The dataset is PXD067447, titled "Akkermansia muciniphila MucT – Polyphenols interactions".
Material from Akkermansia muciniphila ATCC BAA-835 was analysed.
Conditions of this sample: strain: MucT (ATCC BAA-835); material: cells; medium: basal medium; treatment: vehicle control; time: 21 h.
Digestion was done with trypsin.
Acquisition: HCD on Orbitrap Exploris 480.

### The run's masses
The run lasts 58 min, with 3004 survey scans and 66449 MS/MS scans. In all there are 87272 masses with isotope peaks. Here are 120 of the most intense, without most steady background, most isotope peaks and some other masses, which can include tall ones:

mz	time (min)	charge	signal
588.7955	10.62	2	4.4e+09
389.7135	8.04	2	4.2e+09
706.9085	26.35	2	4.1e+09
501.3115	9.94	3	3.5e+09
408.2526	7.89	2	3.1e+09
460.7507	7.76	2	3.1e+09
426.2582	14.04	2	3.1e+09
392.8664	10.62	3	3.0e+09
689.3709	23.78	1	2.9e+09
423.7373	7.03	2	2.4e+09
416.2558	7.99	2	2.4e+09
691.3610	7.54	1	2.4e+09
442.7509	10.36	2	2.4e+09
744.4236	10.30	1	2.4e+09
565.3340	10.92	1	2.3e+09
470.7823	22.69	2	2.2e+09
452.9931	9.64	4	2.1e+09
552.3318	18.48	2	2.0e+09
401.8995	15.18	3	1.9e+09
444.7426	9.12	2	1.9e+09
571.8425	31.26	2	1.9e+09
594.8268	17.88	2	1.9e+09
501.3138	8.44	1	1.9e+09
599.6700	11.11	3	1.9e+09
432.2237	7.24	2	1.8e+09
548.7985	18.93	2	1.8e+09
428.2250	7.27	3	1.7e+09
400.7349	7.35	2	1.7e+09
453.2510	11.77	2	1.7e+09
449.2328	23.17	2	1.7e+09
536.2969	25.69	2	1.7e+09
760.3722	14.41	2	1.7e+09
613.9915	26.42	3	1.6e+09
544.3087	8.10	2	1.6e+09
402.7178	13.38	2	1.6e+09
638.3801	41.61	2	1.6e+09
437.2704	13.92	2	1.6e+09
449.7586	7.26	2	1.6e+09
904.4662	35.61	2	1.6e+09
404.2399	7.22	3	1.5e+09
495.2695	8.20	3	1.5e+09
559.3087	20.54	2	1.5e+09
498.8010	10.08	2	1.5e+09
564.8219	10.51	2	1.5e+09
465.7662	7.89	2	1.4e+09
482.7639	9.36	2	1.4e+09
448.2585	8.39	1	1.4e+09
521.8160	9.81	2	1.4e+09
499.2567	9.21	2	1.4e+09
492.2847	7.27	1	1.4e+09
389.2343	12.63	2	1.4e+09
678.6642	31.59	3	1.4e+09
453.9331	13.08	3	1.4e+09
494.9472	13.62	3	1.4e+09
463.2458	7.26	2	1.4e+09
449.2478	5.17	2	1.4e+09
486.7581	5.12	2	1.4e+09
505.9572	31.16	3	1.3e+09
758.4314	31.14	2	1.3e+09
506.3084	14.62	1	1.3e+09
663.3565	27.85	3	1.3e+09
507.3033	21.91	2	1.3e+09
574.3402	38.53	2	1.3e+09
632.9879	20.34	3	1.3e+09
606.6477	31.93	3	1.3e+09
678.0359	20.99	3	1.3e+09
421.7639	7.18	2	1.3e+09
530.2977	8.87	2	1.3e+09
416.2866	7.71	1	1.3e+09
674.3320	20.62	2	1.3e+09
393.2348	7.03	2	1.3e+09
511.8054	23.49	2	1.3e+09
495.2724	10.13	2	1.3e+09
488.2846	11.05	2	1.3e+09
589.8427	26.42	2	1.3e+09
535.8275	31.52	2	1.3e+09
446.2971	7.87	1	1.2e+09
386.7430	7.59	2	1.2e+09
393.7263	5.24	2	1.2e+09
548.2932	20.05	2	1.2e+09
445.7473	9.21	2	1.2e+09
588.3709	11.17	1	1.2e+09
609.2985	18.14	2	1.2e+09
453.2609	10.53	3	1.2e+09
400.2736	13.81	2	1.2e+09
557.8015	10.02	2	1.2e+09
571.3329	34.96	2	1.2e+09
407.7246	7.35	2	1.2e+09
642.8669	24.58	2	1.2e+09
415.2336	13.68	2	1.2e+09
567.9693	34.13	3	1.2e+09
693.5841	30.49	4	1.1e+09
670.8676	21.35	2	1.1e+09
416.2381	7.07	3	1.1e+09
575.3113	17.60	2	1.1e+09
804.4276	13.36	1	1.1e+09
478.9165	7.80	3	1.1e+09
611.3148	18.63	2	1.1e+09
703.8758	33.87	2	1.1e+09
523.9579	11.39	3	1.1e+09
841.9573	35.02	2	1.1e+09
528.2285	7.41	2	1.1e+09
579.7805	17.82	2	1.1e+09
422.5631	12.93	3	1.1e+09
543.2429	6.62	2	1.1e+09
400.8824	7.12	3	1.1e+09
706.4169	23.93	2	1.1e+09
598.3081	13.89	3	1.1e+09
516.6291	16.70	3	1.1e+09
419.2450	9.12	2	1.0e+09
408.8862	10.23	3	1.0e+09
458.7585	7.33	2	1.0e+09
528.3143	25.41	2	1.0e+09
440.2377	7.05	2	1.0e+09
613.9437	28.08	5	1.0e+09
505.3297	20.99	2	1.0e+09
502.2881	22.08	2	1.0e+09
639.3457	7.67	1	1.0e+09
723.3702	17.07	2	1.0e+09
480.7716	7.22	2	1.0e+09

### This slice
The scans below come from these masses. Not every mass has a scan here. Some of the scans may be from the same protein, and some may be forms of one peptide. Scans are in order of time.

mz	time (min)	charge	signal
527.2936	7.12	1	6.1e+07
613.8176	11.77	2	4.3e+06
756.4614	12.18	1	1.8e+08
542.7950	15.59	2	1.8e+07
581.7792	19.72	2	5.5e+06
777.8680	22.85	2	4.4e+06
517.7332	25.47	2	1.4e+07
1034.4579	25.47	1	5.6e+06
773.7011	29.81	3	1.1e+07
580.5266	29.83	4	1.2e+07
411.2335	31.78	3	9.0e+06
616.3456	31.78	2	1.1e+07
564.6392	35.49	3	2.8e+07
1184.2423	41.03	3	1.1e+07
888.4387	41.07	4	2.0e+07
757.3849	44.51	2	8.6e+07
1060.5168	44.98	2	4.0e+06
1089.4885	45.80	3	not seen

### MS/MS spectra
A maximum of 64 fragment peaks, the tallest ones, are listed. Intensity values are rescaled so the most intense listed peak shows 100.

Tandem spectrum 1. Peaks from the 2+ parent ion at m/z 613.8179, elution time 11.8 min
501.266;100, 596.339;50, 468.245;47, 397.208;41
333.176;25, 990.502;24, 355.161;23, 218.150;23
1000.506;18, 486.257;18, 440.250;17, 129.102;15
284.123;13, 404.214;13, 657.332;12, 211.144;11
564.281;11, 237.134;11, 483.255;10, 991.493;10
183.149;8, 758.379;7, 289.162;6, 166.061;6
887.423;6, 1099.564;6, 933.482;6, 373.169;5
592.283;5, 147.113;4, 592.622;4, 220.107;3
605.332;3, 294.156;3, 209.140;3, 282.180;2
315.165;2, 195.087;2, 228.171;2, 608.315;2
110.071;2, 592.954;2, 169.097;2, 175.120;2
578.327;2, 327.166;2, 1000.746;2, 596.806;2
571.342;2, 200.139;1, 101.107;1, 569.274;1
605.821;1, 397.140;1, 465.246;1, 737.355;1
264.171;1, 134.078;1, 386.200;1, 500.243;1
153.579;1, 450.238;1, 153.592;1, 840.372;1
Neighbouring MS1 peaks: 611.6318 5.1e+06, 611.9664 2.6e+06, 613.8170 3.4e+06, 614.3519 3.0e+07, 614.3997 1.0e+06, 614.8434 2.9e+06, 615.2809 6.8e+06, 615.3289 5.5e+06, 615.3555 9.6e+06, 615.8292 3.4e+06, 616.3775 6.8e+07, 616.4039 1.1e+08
Matched peaks:
* 175.120 = y1 +R
* 608.315 = y5
* 737.355 = y6 +E
* 933.482 = y8 +PV
* 990.502 = y9 +G
* 564.281 = y10^2+ +H
* 237.134 = b2 +VH
* 294.156 = b3 +G
* 209.140 = a2
* 110.071 = immonium H
Best match: VHGPVENGVYR
Assignment confidence: 0.90
Lower-ranked matches: none found
From: Apolipoprotein N-acyltransferase (lnt, B2UNL8)

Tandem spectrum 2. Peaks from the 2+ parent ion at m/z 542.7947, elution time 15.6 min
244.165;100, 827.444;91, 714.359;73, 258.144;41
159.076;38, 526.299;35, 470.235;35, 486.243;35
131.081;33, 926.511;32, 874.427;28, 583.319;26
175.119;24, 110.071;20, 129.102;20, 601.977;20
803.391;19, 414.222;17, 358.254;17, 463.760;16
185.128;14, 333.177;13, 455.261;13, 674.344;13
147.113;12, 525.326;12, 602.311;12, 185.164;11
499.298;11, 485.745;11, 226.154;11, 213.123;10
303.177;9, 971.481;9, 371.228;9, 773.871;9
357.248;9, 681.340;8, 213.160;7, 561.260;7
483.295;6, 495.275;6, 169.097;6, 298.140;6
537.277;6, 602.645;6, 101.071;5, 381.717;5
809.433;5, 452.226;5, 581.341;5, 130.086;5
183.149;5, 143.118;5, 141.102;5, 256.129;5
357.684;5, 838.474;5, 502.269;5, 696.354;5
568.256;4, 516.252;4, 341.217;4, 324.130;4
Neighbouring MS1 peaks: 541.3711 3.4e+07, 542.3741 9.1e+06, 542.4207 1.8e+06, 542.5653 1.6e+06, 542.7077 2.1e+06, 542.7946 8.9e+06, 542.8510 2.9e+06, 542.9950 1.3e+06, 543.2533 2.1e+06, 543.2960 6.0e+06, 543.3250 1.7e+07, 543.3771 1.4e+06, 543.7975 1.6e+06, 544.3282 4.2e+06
Matched peaks:
* 147.113 = y1 +K
* 333.177 = y3 +GE
* 470.235 = y4 +H
* 583.319 = y5 +I
* 714.359 = y6 +M
* 357.684 = y6^2+
* 827.444 = y7 +L
* 414.222 = y7^2+
* 926.511 = y8 +V
* 463.760 = y8^2+
* 159.076 = b2 +SA
* 258.144 = b3 +V
* 371.228 = b4 +L
* 502.269 = b5 +M
* 809.433 = b8 +IHG
* 129.102 = y1-H2O
* 130.086 = y1-NH3
* 452.226 = y4-H2O
* 696.354 = y6-H2O
* 131.081 = a2
* 185.164 = internal VL-CO
* 213.160 = internal VL
* 324.130 = internal HGE
* 495.275 = internal LMIH
* 110.071 = immonium H
Best match: SAVLMIHGEK
Assignment confidence: 0.99
Lower-ranked matches: none found
From: Peptidase S15 (Amuc_1801, B2UN08)

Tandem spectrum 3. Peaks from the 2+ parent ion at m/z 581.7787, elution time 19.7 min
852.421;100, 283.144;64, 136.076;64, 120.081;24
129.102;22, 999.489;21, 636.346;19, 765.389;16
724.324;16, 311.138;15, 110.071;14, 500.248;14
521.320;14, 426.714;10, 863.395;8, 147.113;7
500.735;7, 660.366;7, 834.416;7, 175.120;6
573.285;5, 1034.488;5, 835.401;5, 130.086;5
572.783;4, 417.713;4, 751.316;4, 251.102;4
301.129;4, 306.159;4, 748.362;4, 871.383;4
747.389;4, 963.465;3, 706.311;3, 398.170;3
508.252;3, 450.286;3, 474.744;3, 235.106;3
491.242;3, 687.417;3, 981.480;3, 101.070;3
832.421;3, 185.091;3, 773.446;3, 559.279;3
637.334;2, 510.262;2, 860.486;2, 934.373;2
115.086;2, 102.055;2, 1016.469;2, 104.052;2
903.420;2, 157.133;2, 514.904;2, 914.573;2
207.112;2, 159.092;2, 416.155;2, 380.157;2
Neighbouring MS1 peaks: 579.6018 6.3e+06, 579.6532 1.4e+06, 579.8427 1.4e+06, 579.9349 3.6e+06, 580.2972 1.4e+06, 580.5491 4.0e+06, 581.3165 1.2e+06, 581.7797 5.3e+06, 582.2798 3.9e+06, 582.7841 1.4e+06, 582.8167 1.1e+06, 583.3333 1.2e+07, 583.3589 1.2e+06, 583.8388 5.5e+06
Matched peaks:
* 147.113 = y1 +K
* 450.286 = y3 +FR
* 521.320 = y4 +A
* 636.346 = y5 +D
* 765.389 = y6 +E
* 852.421 = y7 +S
* 426.714 = y7^2+
* 999.489 = y8 +F
* 500.248 = y8^2+
* 311.138 = b2 +YF
* 398.170 = b3 +S
* 129.102 = y1-H2O
* 130.086 = y1-NH3
* 748.362 = y6-NH3
* 834.416 = y7-H2O
* 835.401 = y7-NH3
* 417.713 = y7-H2O^2+
* 981.480 = y8-H2O
* 491.242 = y8-H2O^2+
* 380.157 = b3-H2O
* 283.144 = a2
* 207.112 = internal FS-CO
* 235.106 = internal FS
* 102.055 = immonium E
* 120.081 = immonium F
* 136.076 = immonium Y
Best match: YFSEDAFRK
Assignment confidence: 0.99
Lower-ranked matches: none found
From: Peptidase S15 (Amuc_1801, B2UN08)

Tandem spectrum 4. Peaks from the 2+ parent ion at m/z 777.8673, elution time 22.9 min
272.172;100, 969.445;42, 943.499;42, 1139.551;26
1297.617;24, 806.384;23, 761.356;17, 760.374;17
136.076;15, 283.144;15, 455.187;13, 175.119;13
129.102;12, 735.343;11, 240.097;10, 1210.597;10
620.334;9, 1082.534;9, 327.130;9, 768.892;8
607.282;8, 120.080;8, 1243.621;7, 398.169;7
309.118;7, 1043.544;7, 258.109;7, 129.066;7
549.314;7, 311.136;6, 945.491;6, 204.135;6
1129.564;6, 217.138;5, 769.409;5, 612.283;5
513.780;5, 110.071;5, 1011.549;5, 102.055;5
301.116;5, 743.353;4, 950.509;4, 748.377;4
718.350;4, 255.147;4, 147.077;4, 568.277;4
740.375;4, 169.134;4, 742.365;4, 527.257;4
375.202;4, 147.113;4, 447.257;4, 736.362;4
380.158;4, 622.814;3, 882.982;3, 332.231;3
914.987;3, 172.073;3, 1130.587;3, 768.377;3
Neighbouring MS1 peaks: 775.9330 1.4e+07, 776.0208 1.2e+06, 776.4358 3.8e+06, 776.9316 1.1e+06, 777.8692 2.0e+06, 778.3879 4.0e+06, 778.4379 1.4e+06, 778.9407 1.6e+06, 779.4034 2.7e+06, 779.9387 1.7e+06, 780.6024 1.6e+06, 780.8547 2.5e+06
Matched peaks:
* 175.119 = y1 +R
* 375.202 = y3 +AE
* 607.282 = y5 +TM
* 735.343 = y6 +Q
* 806.384 = y7 +A
* 969.445 = y8 +Y
* 1082.534 = y9 +L
* 1139.551 = y10 +G
* 1210.597 = y11 +A
* 1297.617 = y12 +S
* 258.109 = b2 +EQ
* 240.097 = b2-H2O
* 327.130 = b3-H2O
* 398.169 = b4-H2O
* 455.187 = b5-H2O
* 568.277 = b6-H2O
* 102.055 = a1
* 136.076 = immonium Y
Best match: EQSAGLYAQTMAER
Assignment confidence: 0.99
Lower-ranked matches: none found
From: Peptidase S15 (Amuc_1801, B2UN08)

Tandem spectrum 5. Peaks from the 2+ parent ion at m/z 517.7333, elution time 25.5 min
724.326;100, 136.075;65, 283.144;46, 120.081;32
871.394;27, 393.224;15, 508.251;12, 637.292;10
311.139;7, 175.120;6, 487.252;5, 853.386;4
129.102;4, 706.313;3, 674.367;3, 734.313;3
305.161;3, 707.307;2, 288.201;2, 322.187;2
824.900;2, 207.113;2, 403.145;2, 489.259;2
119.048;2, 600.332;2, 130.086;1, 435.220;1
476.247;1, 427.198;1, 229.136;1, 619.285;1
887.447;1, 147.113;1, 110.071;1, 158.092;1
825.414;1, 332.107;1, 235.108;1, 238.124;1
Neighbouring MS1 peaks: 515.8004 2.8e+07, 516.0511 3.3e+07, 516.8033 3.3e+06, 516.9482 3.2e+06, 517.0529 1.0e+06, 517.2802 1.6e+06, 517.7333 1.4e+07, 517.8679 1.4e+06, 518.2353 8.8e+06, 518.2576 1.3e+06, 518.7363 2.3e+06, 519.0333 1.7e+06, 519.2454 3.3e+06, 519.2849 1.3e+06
Relative to scan 3, this peptide measures about 128.09 Da lighter. Shared peaks include that scan's b2. Shifted by that mass: scan 3's y3 to 322.187 (y2 here), y4 to 393.224 (y3 here), y5 to 508.251 (y4 here), y6 to 637.292 (y5 here), y7 to 724.326 (y6 here).
Matched peaks:
* 175.120 = y1 +R
* 322.187 = y2 +F
* 393.224 = y3 +A
* 508.251 = y4 +D
* 637.292 = y5 +E
* 724.326 = y6 +S
* 871.394 = y7 +F
* 311.139 = b2 +YF
* 158.092 = y1-NH3
* 305.161 = y2-NH3
* 619.285 = y5-H2O
* 706.313 = y6-H2O
* 853.386 = y7-H2O
* 427.198 = y7-H2O^2+
* 283.144 = a2
* 207.113 = internal FS-CO
* 235.108 = internal FS
* 332.107 = internal SED
* 403.145 = internal SEDA
* 120.081 = immonium F
* 136.075 = immonium Y
Best match: YFSEDAFR
Assignment confidence: 0.99
Lower-ranked matches: none found
From: Peptidase S15 (Amuc_1801, B2UN08)

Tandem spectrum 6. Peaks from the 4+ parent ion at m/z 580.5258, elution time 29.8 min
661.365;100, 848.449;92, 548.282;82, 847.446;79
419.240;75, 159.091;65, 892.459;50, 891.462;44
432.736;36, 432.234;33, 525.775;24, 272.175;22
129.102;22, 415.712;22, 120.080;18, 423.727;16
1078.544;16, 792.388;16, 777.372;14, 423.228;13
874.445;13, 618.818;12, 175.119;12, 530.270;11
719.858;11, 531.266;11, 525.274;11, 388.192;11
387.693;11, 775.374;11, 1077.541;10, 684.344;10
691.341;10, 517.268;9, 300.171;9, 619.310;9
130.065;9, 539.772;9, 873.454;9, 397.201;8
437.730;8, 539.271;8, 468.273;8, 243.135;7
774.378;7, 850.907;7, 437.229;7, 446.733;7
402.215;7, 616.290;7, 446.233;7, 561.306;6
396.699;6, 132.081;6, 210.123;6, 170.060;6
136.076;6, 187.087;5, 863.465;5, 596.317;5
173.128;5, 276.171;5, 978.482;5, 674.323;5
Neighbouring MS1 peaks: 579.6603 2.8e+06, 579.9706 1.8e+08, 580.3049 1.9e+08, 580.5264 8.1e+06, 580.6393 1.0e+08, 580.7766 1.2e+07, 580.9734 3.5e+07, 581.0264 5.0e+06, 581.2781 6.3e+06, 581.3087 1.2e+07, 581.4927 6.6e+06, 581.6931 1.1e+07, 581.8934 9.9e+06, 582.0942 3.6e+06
Matched peaks:
* 468.273 = y7^2+
* 561.306 = y9^2+ +AD
* 618.818 = y10^2+ +D
* 684.344 = y11^2+ +M
* 719.858 = y12^2+ +A
* 777.372 = y13^2+ +D
* 850.907 = y14^2+ +F
* 129.102 = y1-H2O
* 120.080 = immonium F
* 136.076 = immonium Y
Best match: VNANGYFDAMDADARYELRK
Assignment confidence: 0.90
Lower-ranked matches: none found
From: Peptidase S15 (Amuc_1801, B2UN08)
Likely also present: KFKDGDTVWIEPFR (3+), giving y1 175.119, b2 276.171, y3 419.240, y4 548.282, y5 661.365, b6 691.341, b7 792.388, y6 847.446, b8 891.462, b9 1077.541

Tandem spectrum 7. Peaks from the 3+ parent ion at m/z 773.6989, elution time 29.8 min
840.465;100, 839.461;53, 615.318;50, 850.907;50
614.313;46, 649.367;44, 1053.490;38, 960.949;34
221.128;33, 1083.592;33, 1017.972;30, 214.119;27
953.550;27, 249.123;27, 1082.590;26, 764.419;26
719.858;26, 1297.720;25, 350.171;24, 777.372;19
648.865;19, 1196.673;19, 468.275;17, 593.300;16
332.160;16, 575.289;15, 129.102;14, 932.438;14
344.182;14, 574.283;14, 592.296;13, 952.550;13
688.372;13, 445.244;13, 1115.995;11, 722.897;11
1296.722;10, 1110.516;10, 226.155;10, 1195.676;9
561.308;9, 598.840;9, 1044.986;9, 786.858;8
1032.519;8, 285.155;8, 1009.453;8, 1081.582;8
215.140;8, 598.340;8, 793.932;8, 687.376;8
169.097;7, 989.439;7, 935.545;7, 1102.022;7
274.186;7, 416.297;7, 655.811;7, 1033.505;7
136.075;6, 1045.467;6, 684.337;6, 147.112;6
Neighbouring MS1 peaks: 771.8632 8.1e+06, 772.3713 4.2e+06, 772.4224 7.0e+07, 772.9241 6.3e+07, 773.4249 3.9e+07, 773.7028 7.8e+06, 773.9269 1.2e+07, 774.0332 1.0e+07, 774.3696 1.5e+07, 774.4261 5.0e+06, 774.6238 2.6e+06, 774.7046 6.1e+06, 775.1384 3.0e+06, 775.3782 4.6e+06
Same neutral mass as scan 6, at another charge and at about the same time. Shared peaks include that scan's y7^2+, y9^2+, y11^2+, y12^2+, y13^2+ and y14^2+.
Matched peaks:
* 147.112 = y1 +K
* 416.297 = y3 +LR
* 935.545 = y7
* 468.275 = y7^2+
* 561.308 = y9^2+ +AD
* 684.337 = y11^2+ +MD
* 719.858 = y12^2+ +A
* 777.372 = y13^2+ +D
* 850.907 = y14^2+ +F
* 932.438 = y15^2+ +Y
* 960.949 = y16^2+ +G
* 1017.972 = y17^2+ +N
* 1053.490 = y18^2+ +A
* 1110.516 = y19^2+ +N
* 214.119 = b2 +VN
* 285.155 = b3 +A
* 129.102 = y1-H2O
* 1009.453 = y17-NH3^2+
* 136.075 = immonium Y
Best match: VNANGYFDAMDADARYELRK
Assignment confidence: 0.99
Lower-ranked matches: none found
From: Peptidase S15 (Amuc_1801, B2UN08)
Likely also present: TFTLELPKPPSGEK (2+), giving b2 249.123, b3 350.171, b5 592.296, y6 614.313, y8 839.461, y9 952.550, y10 1081.582

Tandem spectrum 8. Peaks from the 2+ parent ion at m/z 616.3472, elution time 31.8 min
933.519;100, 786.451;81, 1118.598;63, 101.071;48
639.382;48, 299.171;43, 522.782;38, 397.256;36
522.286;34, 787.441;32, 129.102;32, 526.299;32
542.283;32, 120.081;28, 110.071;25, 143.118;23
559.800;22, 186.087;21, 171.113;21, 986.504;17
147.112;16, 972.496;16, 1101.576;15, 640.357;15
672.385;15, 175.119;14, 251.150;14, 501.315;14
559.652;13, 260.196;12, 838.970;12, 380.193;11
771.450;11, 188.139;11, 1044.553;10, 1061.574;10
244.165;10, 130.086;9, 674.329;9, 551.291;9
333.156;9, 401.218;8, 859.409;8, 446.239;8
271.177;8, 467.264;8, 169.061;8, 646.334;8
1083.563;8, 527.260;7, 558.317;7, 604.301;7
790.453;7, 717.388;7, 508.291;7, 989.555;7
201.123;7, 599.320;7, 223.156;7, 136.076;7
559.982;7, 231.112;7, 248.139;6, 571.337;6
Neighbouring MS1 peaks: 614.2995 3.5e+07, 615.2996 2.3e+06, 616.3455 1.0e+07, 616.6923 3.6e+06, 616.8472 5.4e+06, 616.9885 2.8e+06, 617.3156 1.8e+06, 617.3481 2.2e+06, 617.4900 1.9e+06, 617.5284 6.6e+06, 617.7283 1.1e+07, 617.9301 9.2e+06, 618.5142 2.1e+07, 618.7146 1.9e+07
Matched peaks:
* 147.112 = y1 +K
* 260.196 = y2 +L
* 397.256 = y3 +H
* 526.299 = y4 +E
* 639.382 = y5 +L
* 786.451 = y6 +F
* 933.519 = y7 +F
* 467.264 = y7^2+
* 1061.574 = y8 +Q
* 1118.598 = y9 +G
* 559.800 = y9^2+
* 171.113 = b2 +IG
* 299.171 = b3 +Q
* 446.239 = b4 +F
* 972.496 = b8
* 129.102 = y1-H2O
* 130.086 = y1-NH3
* 508.291 = y4-H2O
* 1044.553 = y8-NH3
* 522.286 = y8-H2O^2+
* 522.782 = y8-NH3^2+
* 1101.576 = y9-NH3
* 551.291 = y9-NH3^2+
* 143.118 = a2
* 271.177 = a3
* 186.087 = internal GQ
* 223.156 = internal HL-CO
* 251.150 = internal HL
* 333.156 = internal GQF
* 380.193 = internal LEH
* 527.260 = internal FLEH
* 101.071 = immonium Q
* 110.071 = immonium H
* 120.081 = immonium F
Best match: IGQFFLEHLK
Assignment confidence: 0.99
Lower-ranked matches: none found
From: Peptidase S15 (Amuc_1801, B2UN08)

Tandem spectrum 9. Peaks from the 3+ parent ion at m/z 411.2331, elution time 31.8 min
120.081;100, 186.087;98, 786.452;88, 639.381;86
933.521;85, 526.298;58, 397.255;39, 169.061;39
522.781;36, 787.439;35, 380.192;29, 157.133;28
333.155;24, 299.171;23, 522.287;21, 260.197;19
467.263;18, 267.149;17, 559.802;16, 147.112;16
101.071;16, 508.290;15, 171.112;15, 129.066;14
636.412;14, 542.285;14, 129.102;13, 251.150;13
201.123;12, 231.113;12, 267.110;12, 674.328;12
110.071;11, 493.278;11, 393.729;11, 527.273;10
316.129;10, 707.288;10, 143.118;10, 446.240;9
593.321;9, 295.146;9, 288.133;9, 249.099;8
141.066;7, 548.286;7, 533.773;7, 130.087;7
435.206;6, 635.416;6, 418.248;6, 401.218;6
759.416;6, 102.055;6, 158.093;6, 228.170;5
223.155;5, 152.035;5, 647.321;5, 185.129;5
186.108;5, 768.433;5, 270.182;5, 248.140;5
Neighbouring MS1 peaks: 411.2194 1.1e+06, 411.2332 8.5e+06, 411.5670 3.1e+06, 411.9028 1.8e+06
The same neutral mass as scan 8, at another charge and at about the same time. Recurring here: that scan's y2, y3, y4, y5, y6, y7, y7^2+ and y9^2+.
Matched peaks:
* 147.112 = y1 +K
* 260.197 = y2 +L
* 397.255 = y3 +H
* 526.298 = y4 +E
* 639.381 = y5 +L
* 786.452 = y6 +F
* 393.729 = y6^2+
* 933.521 = y7 +F
* 467.263 = y7^2+
* 559.802 = y9^2+ +GQ
* 171.112 = b2 +IG
* 299.171 = b3 +Q
* 446.240 = b4 +F
* 129.102 = y1-H2O
* 130.087 = y1-NH3
* 508.290 = y4-H2O
* 768.433 = y6-H2O
* 522.287 = y8-H2O^2+
* 522.781 = y8-NH3^2+
* 143.118 = a2
* 158.093 = internal GQ-CO
* 186.087 = internal GQ
* 223.155 = internal HL-CO
* 249.099 = internal EH-H2O
* 251.150 = internal HL
* 267.110 = internal EH
* 267.149 = internal FF-CO
* 295.146 = internal FF
* 333.155 = internal GQF
* 380.192 = internal LEH
* 493.278 = internal LEHL
* 101.071 = immonium Q
* 102.055 = immonium E
* 110.071 = immonium H
* 120.081 = immonium F
Best match: IGQFFLEHLK
Assignment confidence: 0.99
Lower-ranked matches: none found
From: Peptidase S15 (Amuc_1801, B2UN08)

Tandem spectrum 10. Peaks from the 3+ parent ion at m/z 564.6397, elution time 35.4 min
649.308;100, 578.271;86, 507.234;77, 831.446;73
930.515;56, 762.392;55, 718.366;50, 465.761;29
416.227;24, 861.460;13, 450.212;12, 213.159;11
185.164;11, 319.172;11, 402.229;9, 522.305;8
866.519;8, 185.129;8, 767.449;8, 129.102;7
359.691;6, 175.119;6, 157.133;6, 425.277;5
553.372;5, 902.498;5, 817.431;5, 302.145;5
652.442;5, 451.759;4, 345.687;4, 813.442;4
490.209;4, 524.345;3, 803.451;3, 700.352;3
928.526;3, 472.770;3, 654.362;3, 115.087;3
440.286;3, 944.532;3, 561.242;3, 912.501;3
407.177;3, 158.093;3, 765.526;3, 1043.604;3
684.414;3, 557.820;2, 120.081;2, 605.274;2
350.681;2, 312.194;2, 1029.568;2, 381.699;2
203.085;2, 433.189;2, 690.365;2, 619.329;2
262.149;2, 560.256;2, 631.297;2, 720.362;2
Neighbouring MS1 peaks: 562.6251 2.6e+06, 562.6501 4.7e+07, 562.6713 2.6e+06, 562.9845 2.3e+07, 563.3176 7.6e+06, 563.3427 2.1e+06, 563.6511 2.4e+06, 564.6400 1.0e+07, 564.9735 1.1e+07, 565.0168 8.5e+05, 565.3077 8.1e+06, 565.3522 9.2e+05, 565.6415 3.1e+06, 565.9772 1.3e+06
Matched peaks: no ion series assigned
Best match: not identified

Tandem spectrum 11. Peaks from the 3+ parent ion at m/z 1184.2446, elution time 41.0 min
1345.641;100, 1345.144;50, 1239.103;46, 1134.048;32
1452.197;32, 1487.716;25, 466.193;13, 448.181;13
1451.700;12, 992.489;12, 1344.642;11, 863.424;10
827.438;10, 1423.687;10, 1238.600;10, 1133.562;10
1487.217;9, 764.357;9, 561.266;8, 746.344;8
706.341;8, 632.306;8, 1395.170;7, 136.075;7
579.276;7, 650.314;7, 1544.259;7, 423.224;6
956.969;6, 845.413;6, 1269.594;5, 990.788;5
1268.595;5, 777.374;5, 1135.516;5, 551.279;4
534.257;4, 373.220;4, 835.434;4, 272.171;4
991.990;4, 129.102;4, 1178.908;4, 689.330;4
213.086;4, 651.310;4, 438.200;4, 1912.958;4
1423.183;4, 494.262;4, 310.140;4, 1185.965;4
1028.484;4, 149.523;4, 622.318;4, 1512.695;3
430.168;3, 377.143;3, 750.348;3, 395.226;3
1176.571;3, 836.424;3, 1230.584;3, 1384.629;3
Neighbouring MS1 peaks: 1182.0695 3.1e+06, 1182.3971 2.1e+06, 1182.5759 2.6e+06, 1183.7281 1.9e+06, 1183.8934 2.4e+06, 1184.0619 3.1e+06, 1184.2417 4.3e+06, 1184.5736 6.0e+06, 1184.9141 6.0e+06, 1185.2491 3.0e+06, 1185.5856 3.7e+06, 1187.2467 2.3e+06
Matched peaks:
* 272.171 = y2 +PR
* 373.220 = y3 +T
* 827.438 = y6 +YYK
* 1268.595 = y9 +YYD
* 991.990 = y16^2+
* 1238.600 = y21^2+
* 1344.642 = y23^2+ +PD
* 466.193 = b5
* 579.276 = b6 +L
* 650.314 = b7 +A
* 764.357 = b9 +GG
* 863.424 = b10 +V
* 377.143 = b4-H2O
* 448.181 = b5-H2O
* 561.266 = b6-H2O
* 632.306 = b7-H2O
* 689.330 = b8-H2O
* 746.344 = b9-H2O
* 845.413 = b10-H2O
* 438.200 = a5
* 551.279 = a6
* 622.318 = a7
* 835.434 = a10
* 310.140 = internal PDP
* 423.224 = internal PDPL
* 494.262 = internal PLPAD
* 136.075 = immonium Y
* 1269.594 = y9 isotope
Best match: SGSYALAGGVPDPLPADAPGFVKDYYDYYKTPR
Assignment confidence: 0.90
Lower-ranked matches: none found
From: Peptidase S15 (Amuc_1801, B2UN08)

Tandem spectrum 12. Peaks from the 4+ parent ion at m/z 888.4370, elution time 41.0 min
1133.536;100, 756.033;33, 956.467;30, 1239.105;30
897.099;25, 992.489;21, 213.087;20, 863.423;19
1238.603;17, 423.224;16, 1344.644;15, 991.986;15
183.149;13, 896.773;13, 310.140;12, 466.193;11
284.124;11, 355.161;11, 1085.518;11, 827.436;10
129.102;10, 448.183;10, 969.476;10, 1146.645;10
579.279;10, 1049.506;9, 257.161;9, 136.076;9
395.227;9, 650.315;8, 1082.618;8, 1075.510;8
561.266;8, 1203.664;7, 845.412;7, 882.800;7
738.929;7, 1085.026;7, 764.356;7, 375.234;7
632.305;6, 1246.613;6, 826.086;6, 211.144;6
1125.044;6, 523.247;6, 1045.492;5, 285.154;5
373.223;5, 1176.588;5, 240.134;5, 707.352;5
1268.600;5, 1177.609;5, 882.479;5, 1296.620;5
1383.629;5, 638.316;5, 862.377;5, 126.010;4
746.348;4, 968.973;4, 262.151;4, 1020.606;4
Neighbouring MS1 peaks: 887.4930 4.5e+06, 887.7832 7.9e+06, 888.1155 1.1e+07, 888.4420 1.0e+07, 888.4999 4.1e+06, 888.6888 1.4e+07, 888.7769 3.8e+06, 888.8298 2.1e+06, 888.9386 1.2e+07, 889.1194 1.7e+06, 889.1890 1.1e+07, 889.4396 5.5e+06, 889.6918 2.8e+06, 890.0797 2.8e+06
The same neutral mass as scan 11, in a different charge state and at about the same time. Shared peaks include that scan's b9, b10, y3, y6, y9, y16^2+, y21^2+ and y23^2+.
Matched peaks:
* 373.223 = y3 +TPR
* 827.436 = y6 +YYK
* 1268.600 = y9 +YYD
* 1383.629 = y10 +D
* 956.467 = y15^2+
* 991.986 = y16^2+ +A
* 1049.506 = y17^2+ +D
* 1085.026 = y18^2+ +A
* 1133.536 = y19^2+ +P
* 756.033 = y19^3+
* 1238.603 = y21^2+ +PL
* 826.086 = y21^3+
* 1344.644 = y23^2+ +PD
* 896.773 = y23^3+
* 466.193 = b5
* 579.279 = b6 +L
* 650.315 = b7 +A
* 764.356 = b9 +GG
* 863.423 = b10 +V
* 1075.510 = b12 +PD
* 1125.044 = y19-NH3^2+
* 448.183 = b5-H2O
* 561.266 = b6-H2O
* 632.305 = b7-H2O
* 746.348 = b9-H2O
* 845.412 = b10-H2O
* 1296.620 = b26-NH3^2+
* 183.149 = internal PL-CO
* 211.144 = internal PL
* 213.087 = internal PD
* 284.124 = internal PAD
* 285.154 = internal AGGV
* 310.140 = internal PDP
* 355.161 = internal PADA
* 423.224 = internal PDPL
* 136.076 = immonium Y
* 992.489 = y16^2+ isotope
* 1085.518 = y18^2+ isotope
* 1239.105 = y21^2+ isotope
Best match: SGSYALAGGVPDPLPADAPGFVKDYYDYYKTPR
Assignment confidence: 0.90
Lower-ranked matches: none found
From: Peptidase S15 (Amuc_1801, B2UN08)

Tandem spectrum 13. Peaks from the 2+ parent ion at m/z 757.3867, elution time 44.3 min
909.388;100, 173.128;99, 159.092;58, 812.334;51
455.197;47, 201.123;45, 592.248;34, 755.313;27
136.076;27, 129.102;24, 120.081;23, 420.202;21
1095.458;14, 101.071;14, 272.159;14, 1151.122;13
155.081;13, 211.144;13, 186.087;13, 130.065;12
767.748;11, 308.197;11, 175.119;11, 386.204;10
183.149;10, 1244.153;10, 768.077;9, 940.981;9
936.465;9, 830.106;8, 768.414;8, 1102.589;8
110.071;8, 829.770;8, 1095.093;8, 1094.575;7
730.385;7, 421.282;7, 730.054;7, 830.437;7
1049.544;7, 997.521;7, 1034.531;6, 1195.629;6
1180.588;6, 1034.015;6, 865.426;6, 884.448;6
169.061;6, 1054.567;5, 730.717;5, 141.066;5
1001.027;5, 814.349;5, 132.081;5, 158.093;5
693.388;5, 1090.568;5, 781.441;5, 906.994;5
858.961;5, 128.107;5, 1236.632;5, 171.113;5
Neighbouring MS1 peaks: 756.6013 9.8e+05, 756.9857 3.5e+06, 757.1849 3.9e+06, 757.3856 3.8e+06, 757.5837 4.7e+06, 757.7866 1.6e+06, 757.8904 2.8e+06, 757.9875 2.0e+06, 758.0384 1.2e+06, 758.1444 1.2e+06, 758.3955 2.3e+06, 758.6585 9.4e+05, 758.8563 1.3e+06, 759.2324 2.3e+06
Matched peaks:
* 175.119 = y1 +R
* 865.426 = y7
* 936.465 = y8 +A
* 1049.544 = y9 +L
* 1180.588 = y10 +M
* 158.093 = y1-NH3
* 136.076 = immonium Y
Best match: YGIMLAADLYMPR
Assignment confidence: 0.70
Lower-ranked matches: none found
From: Peptidase S15 (Amuc_1801, B2UN08), if the peptide is right
Likely also present: TVANPPLIFNVNWFRKDKNGNFIWPGYGDNMR (5+), giving b2 201.123, b3 272.159, b4 386.204, y3 420.202, y5 592.248, y6 755.313, y7 812.334, y8 909.388

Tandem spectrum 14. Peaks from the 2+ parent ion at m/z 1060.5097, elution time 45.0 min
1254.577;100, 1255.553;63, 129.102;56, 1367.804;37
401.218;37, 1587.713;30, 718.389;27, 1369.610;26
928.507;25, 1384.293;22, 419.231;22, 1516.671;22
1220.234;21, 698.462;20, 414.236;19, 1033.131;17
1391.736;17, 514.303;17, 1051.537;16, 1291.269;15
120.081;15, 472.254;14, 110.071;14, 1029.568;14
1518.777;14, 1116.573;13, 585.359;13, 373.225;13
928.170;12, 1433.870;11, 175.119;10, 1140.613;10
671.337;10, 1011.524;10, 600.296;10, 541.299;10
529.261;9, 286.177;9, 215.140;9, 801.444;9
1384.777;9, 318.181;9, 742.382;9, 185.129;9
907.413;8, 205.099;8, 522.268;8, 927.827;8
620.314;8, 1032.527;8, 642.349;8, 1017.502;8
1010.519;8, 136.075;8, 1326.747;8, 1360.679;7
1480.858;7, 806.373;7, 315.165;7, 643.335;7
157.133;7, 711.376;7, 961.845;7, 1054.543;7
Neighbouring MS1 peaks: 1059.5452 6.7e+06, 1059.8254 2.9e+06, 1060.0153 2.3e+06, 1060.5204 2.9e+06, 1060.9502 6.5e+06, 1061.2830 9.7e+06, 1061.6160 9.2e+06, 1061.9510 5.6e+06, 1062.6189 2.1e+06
Matched peaks:
* 175.119 = y1 +R
* 620.314 = y6
* 806.373 = y8 +GE
* 907.413 = y9 +T
* 1254.577 = y12 +PSY
* 1369.610 = y13 +D
* 1516.671 = y14 +F
* 1587.713 = y15 +A
* 205.099 = b2 +GF
* 318.181 = b3 +L
* 419.231 = b4 +T
* 401.218 = b4-H2O
* 514.303 = b5-H2O
* 286.177 = internal TIA
* 120.081 = immonium F
* 136.075 = immonium Y
Best match: GFLTIAFDPSYTGESGGFPR picked at isotope +1
Assignment confidence: 0.99
Lower-ranked matches: none found
From: Peptidase S15 (Amuc_1801, B2UN08)

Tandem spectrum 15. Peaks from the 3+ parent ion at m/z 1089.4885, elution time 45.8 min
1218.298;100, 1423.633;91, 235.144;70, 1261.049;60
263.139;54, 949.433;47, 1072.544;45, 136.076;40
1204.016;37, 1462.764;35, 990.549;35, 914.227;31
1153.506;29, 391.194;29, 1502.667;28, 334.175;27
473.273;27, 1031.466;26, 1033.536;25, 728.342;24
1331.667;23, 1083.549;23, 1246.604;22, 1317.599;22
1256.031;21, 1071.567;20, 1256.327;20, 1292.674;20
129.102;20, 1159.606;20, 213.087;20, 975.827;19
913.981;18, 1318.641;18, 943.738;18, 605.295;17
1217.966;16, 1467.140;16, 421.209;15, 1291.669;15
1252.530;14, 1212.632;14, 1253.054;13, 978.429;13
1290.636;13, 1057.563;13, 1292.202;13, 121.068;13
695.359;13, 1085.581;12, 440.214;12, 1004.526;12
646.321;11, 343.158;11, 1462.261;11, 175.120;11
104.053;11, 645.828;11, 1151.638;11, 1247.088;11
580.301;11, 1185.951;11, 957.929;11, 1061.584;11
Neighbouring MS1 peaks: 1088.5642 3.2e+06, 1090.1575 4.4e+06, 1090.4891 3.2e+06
Matched peaks:
* 175.120 = y1 +R
* 391.194 = y3 +SE
* 605.295 = y5 +VD
* 728.342 = y12^2+
* 957.929 = y17^2+
* 1031.466 = y18^2+ +F
* 1153.506 = y20^2+ +ED
* 1204.016 = y21^2+ +T
* 1261.049 = y22^2+ +N
* 1317.599 = y23^2+ +I
* 1423.633 = y25^2+ +PD
* 1467.140 = y26^2+ +S
* 978.429 = y26^3+
* 1502.667 = y27^2+ +A
* 263.139 = b2 +YV
* 334.175 = b3 +A
* 421.209 = b4 +S
* 949.433 = y17-NH3^2+
* 1252.530 = y22-NH3^2+
* 235.144 = a2
* 213.087 = internal PD
* 440.214 = internal PDIN
* 136.076 = immonium Y
Best match: YVASPDINTEDFCAAVDYLSTRDDVDSER
Assignment confidence: 0.90
Lower-ranked matches: none found
From: Peptidase S15 (Amuc_1801, B2UN08)

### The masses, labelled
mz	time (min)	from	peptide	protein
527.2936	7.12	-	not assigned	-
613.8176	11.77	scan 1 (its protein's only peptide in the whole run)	VHGPVENGVYR	lnt (rests on one peptide)
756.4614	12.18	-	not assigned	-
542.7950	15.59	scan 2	SAVLMIHGEK	Peptidase S15 (B2UN08)
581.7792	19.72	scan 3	YFSEDAFRK	Peptidase S15 (B2UN08)
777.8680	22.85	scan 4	EQSAGLYAQTMAER	Peptidase S15 (B2UN08)
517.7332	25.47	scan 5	YFSEDAFR	Peptidase S15 (B2UN08)
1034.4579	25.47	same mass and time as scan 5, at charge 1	YFSEDAFR	Peptidase S15 (B2UN08)
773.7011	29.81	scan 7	VNANGYFDAMDADARYELRK	Peptidase S15 (B2UN08)
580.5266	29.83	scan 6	VNANGYFDAMDADARYELRK	Peptidase S15 (B2UN08)
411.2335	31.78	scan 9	IGQFFLEHLK	Peptidase S15 (B2UN08)
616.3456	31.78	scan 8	IGQFFLEHLK	Peptidase S15 (B2UN08)
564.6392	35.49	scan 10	not assigned	-
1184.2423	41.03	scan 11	SGSYALAGGVPDPLPADAPGFVKDYYDYYKTPR	Peptidase S15 (B2UN08)
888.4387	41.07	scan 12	SGSYALAGGVPDPLPADAPGFVKDYYDYYKTPR	Peptidase S15 (B2UN08)
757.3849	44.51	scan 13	YGIMLAADLYMPR (uncertain)	Peptidase S15 (B2UN08), if the peptide is right
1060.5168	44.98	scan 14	GFLTIAFDPSYTGESGGFPR picked at isotope +1	Peptidase S15 (B2UN08)
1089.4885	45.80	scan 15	YVASPDINTEDFCAAVDYLSTRDDVDSER	Peptidase S15 (B2UN08)

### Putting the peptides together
- Scans 2, 3, 4, 5, 6, 7, 8, 9, 11, 12, 14 and 15: 9 peptides of Peptidase S15 (Amuc_1801, B2UN08). These scans cover residues 99-161, 198-217, 229-261, 296-305, 310-318 and 350-359 of its 359 residues. Scan 13 may belong here too.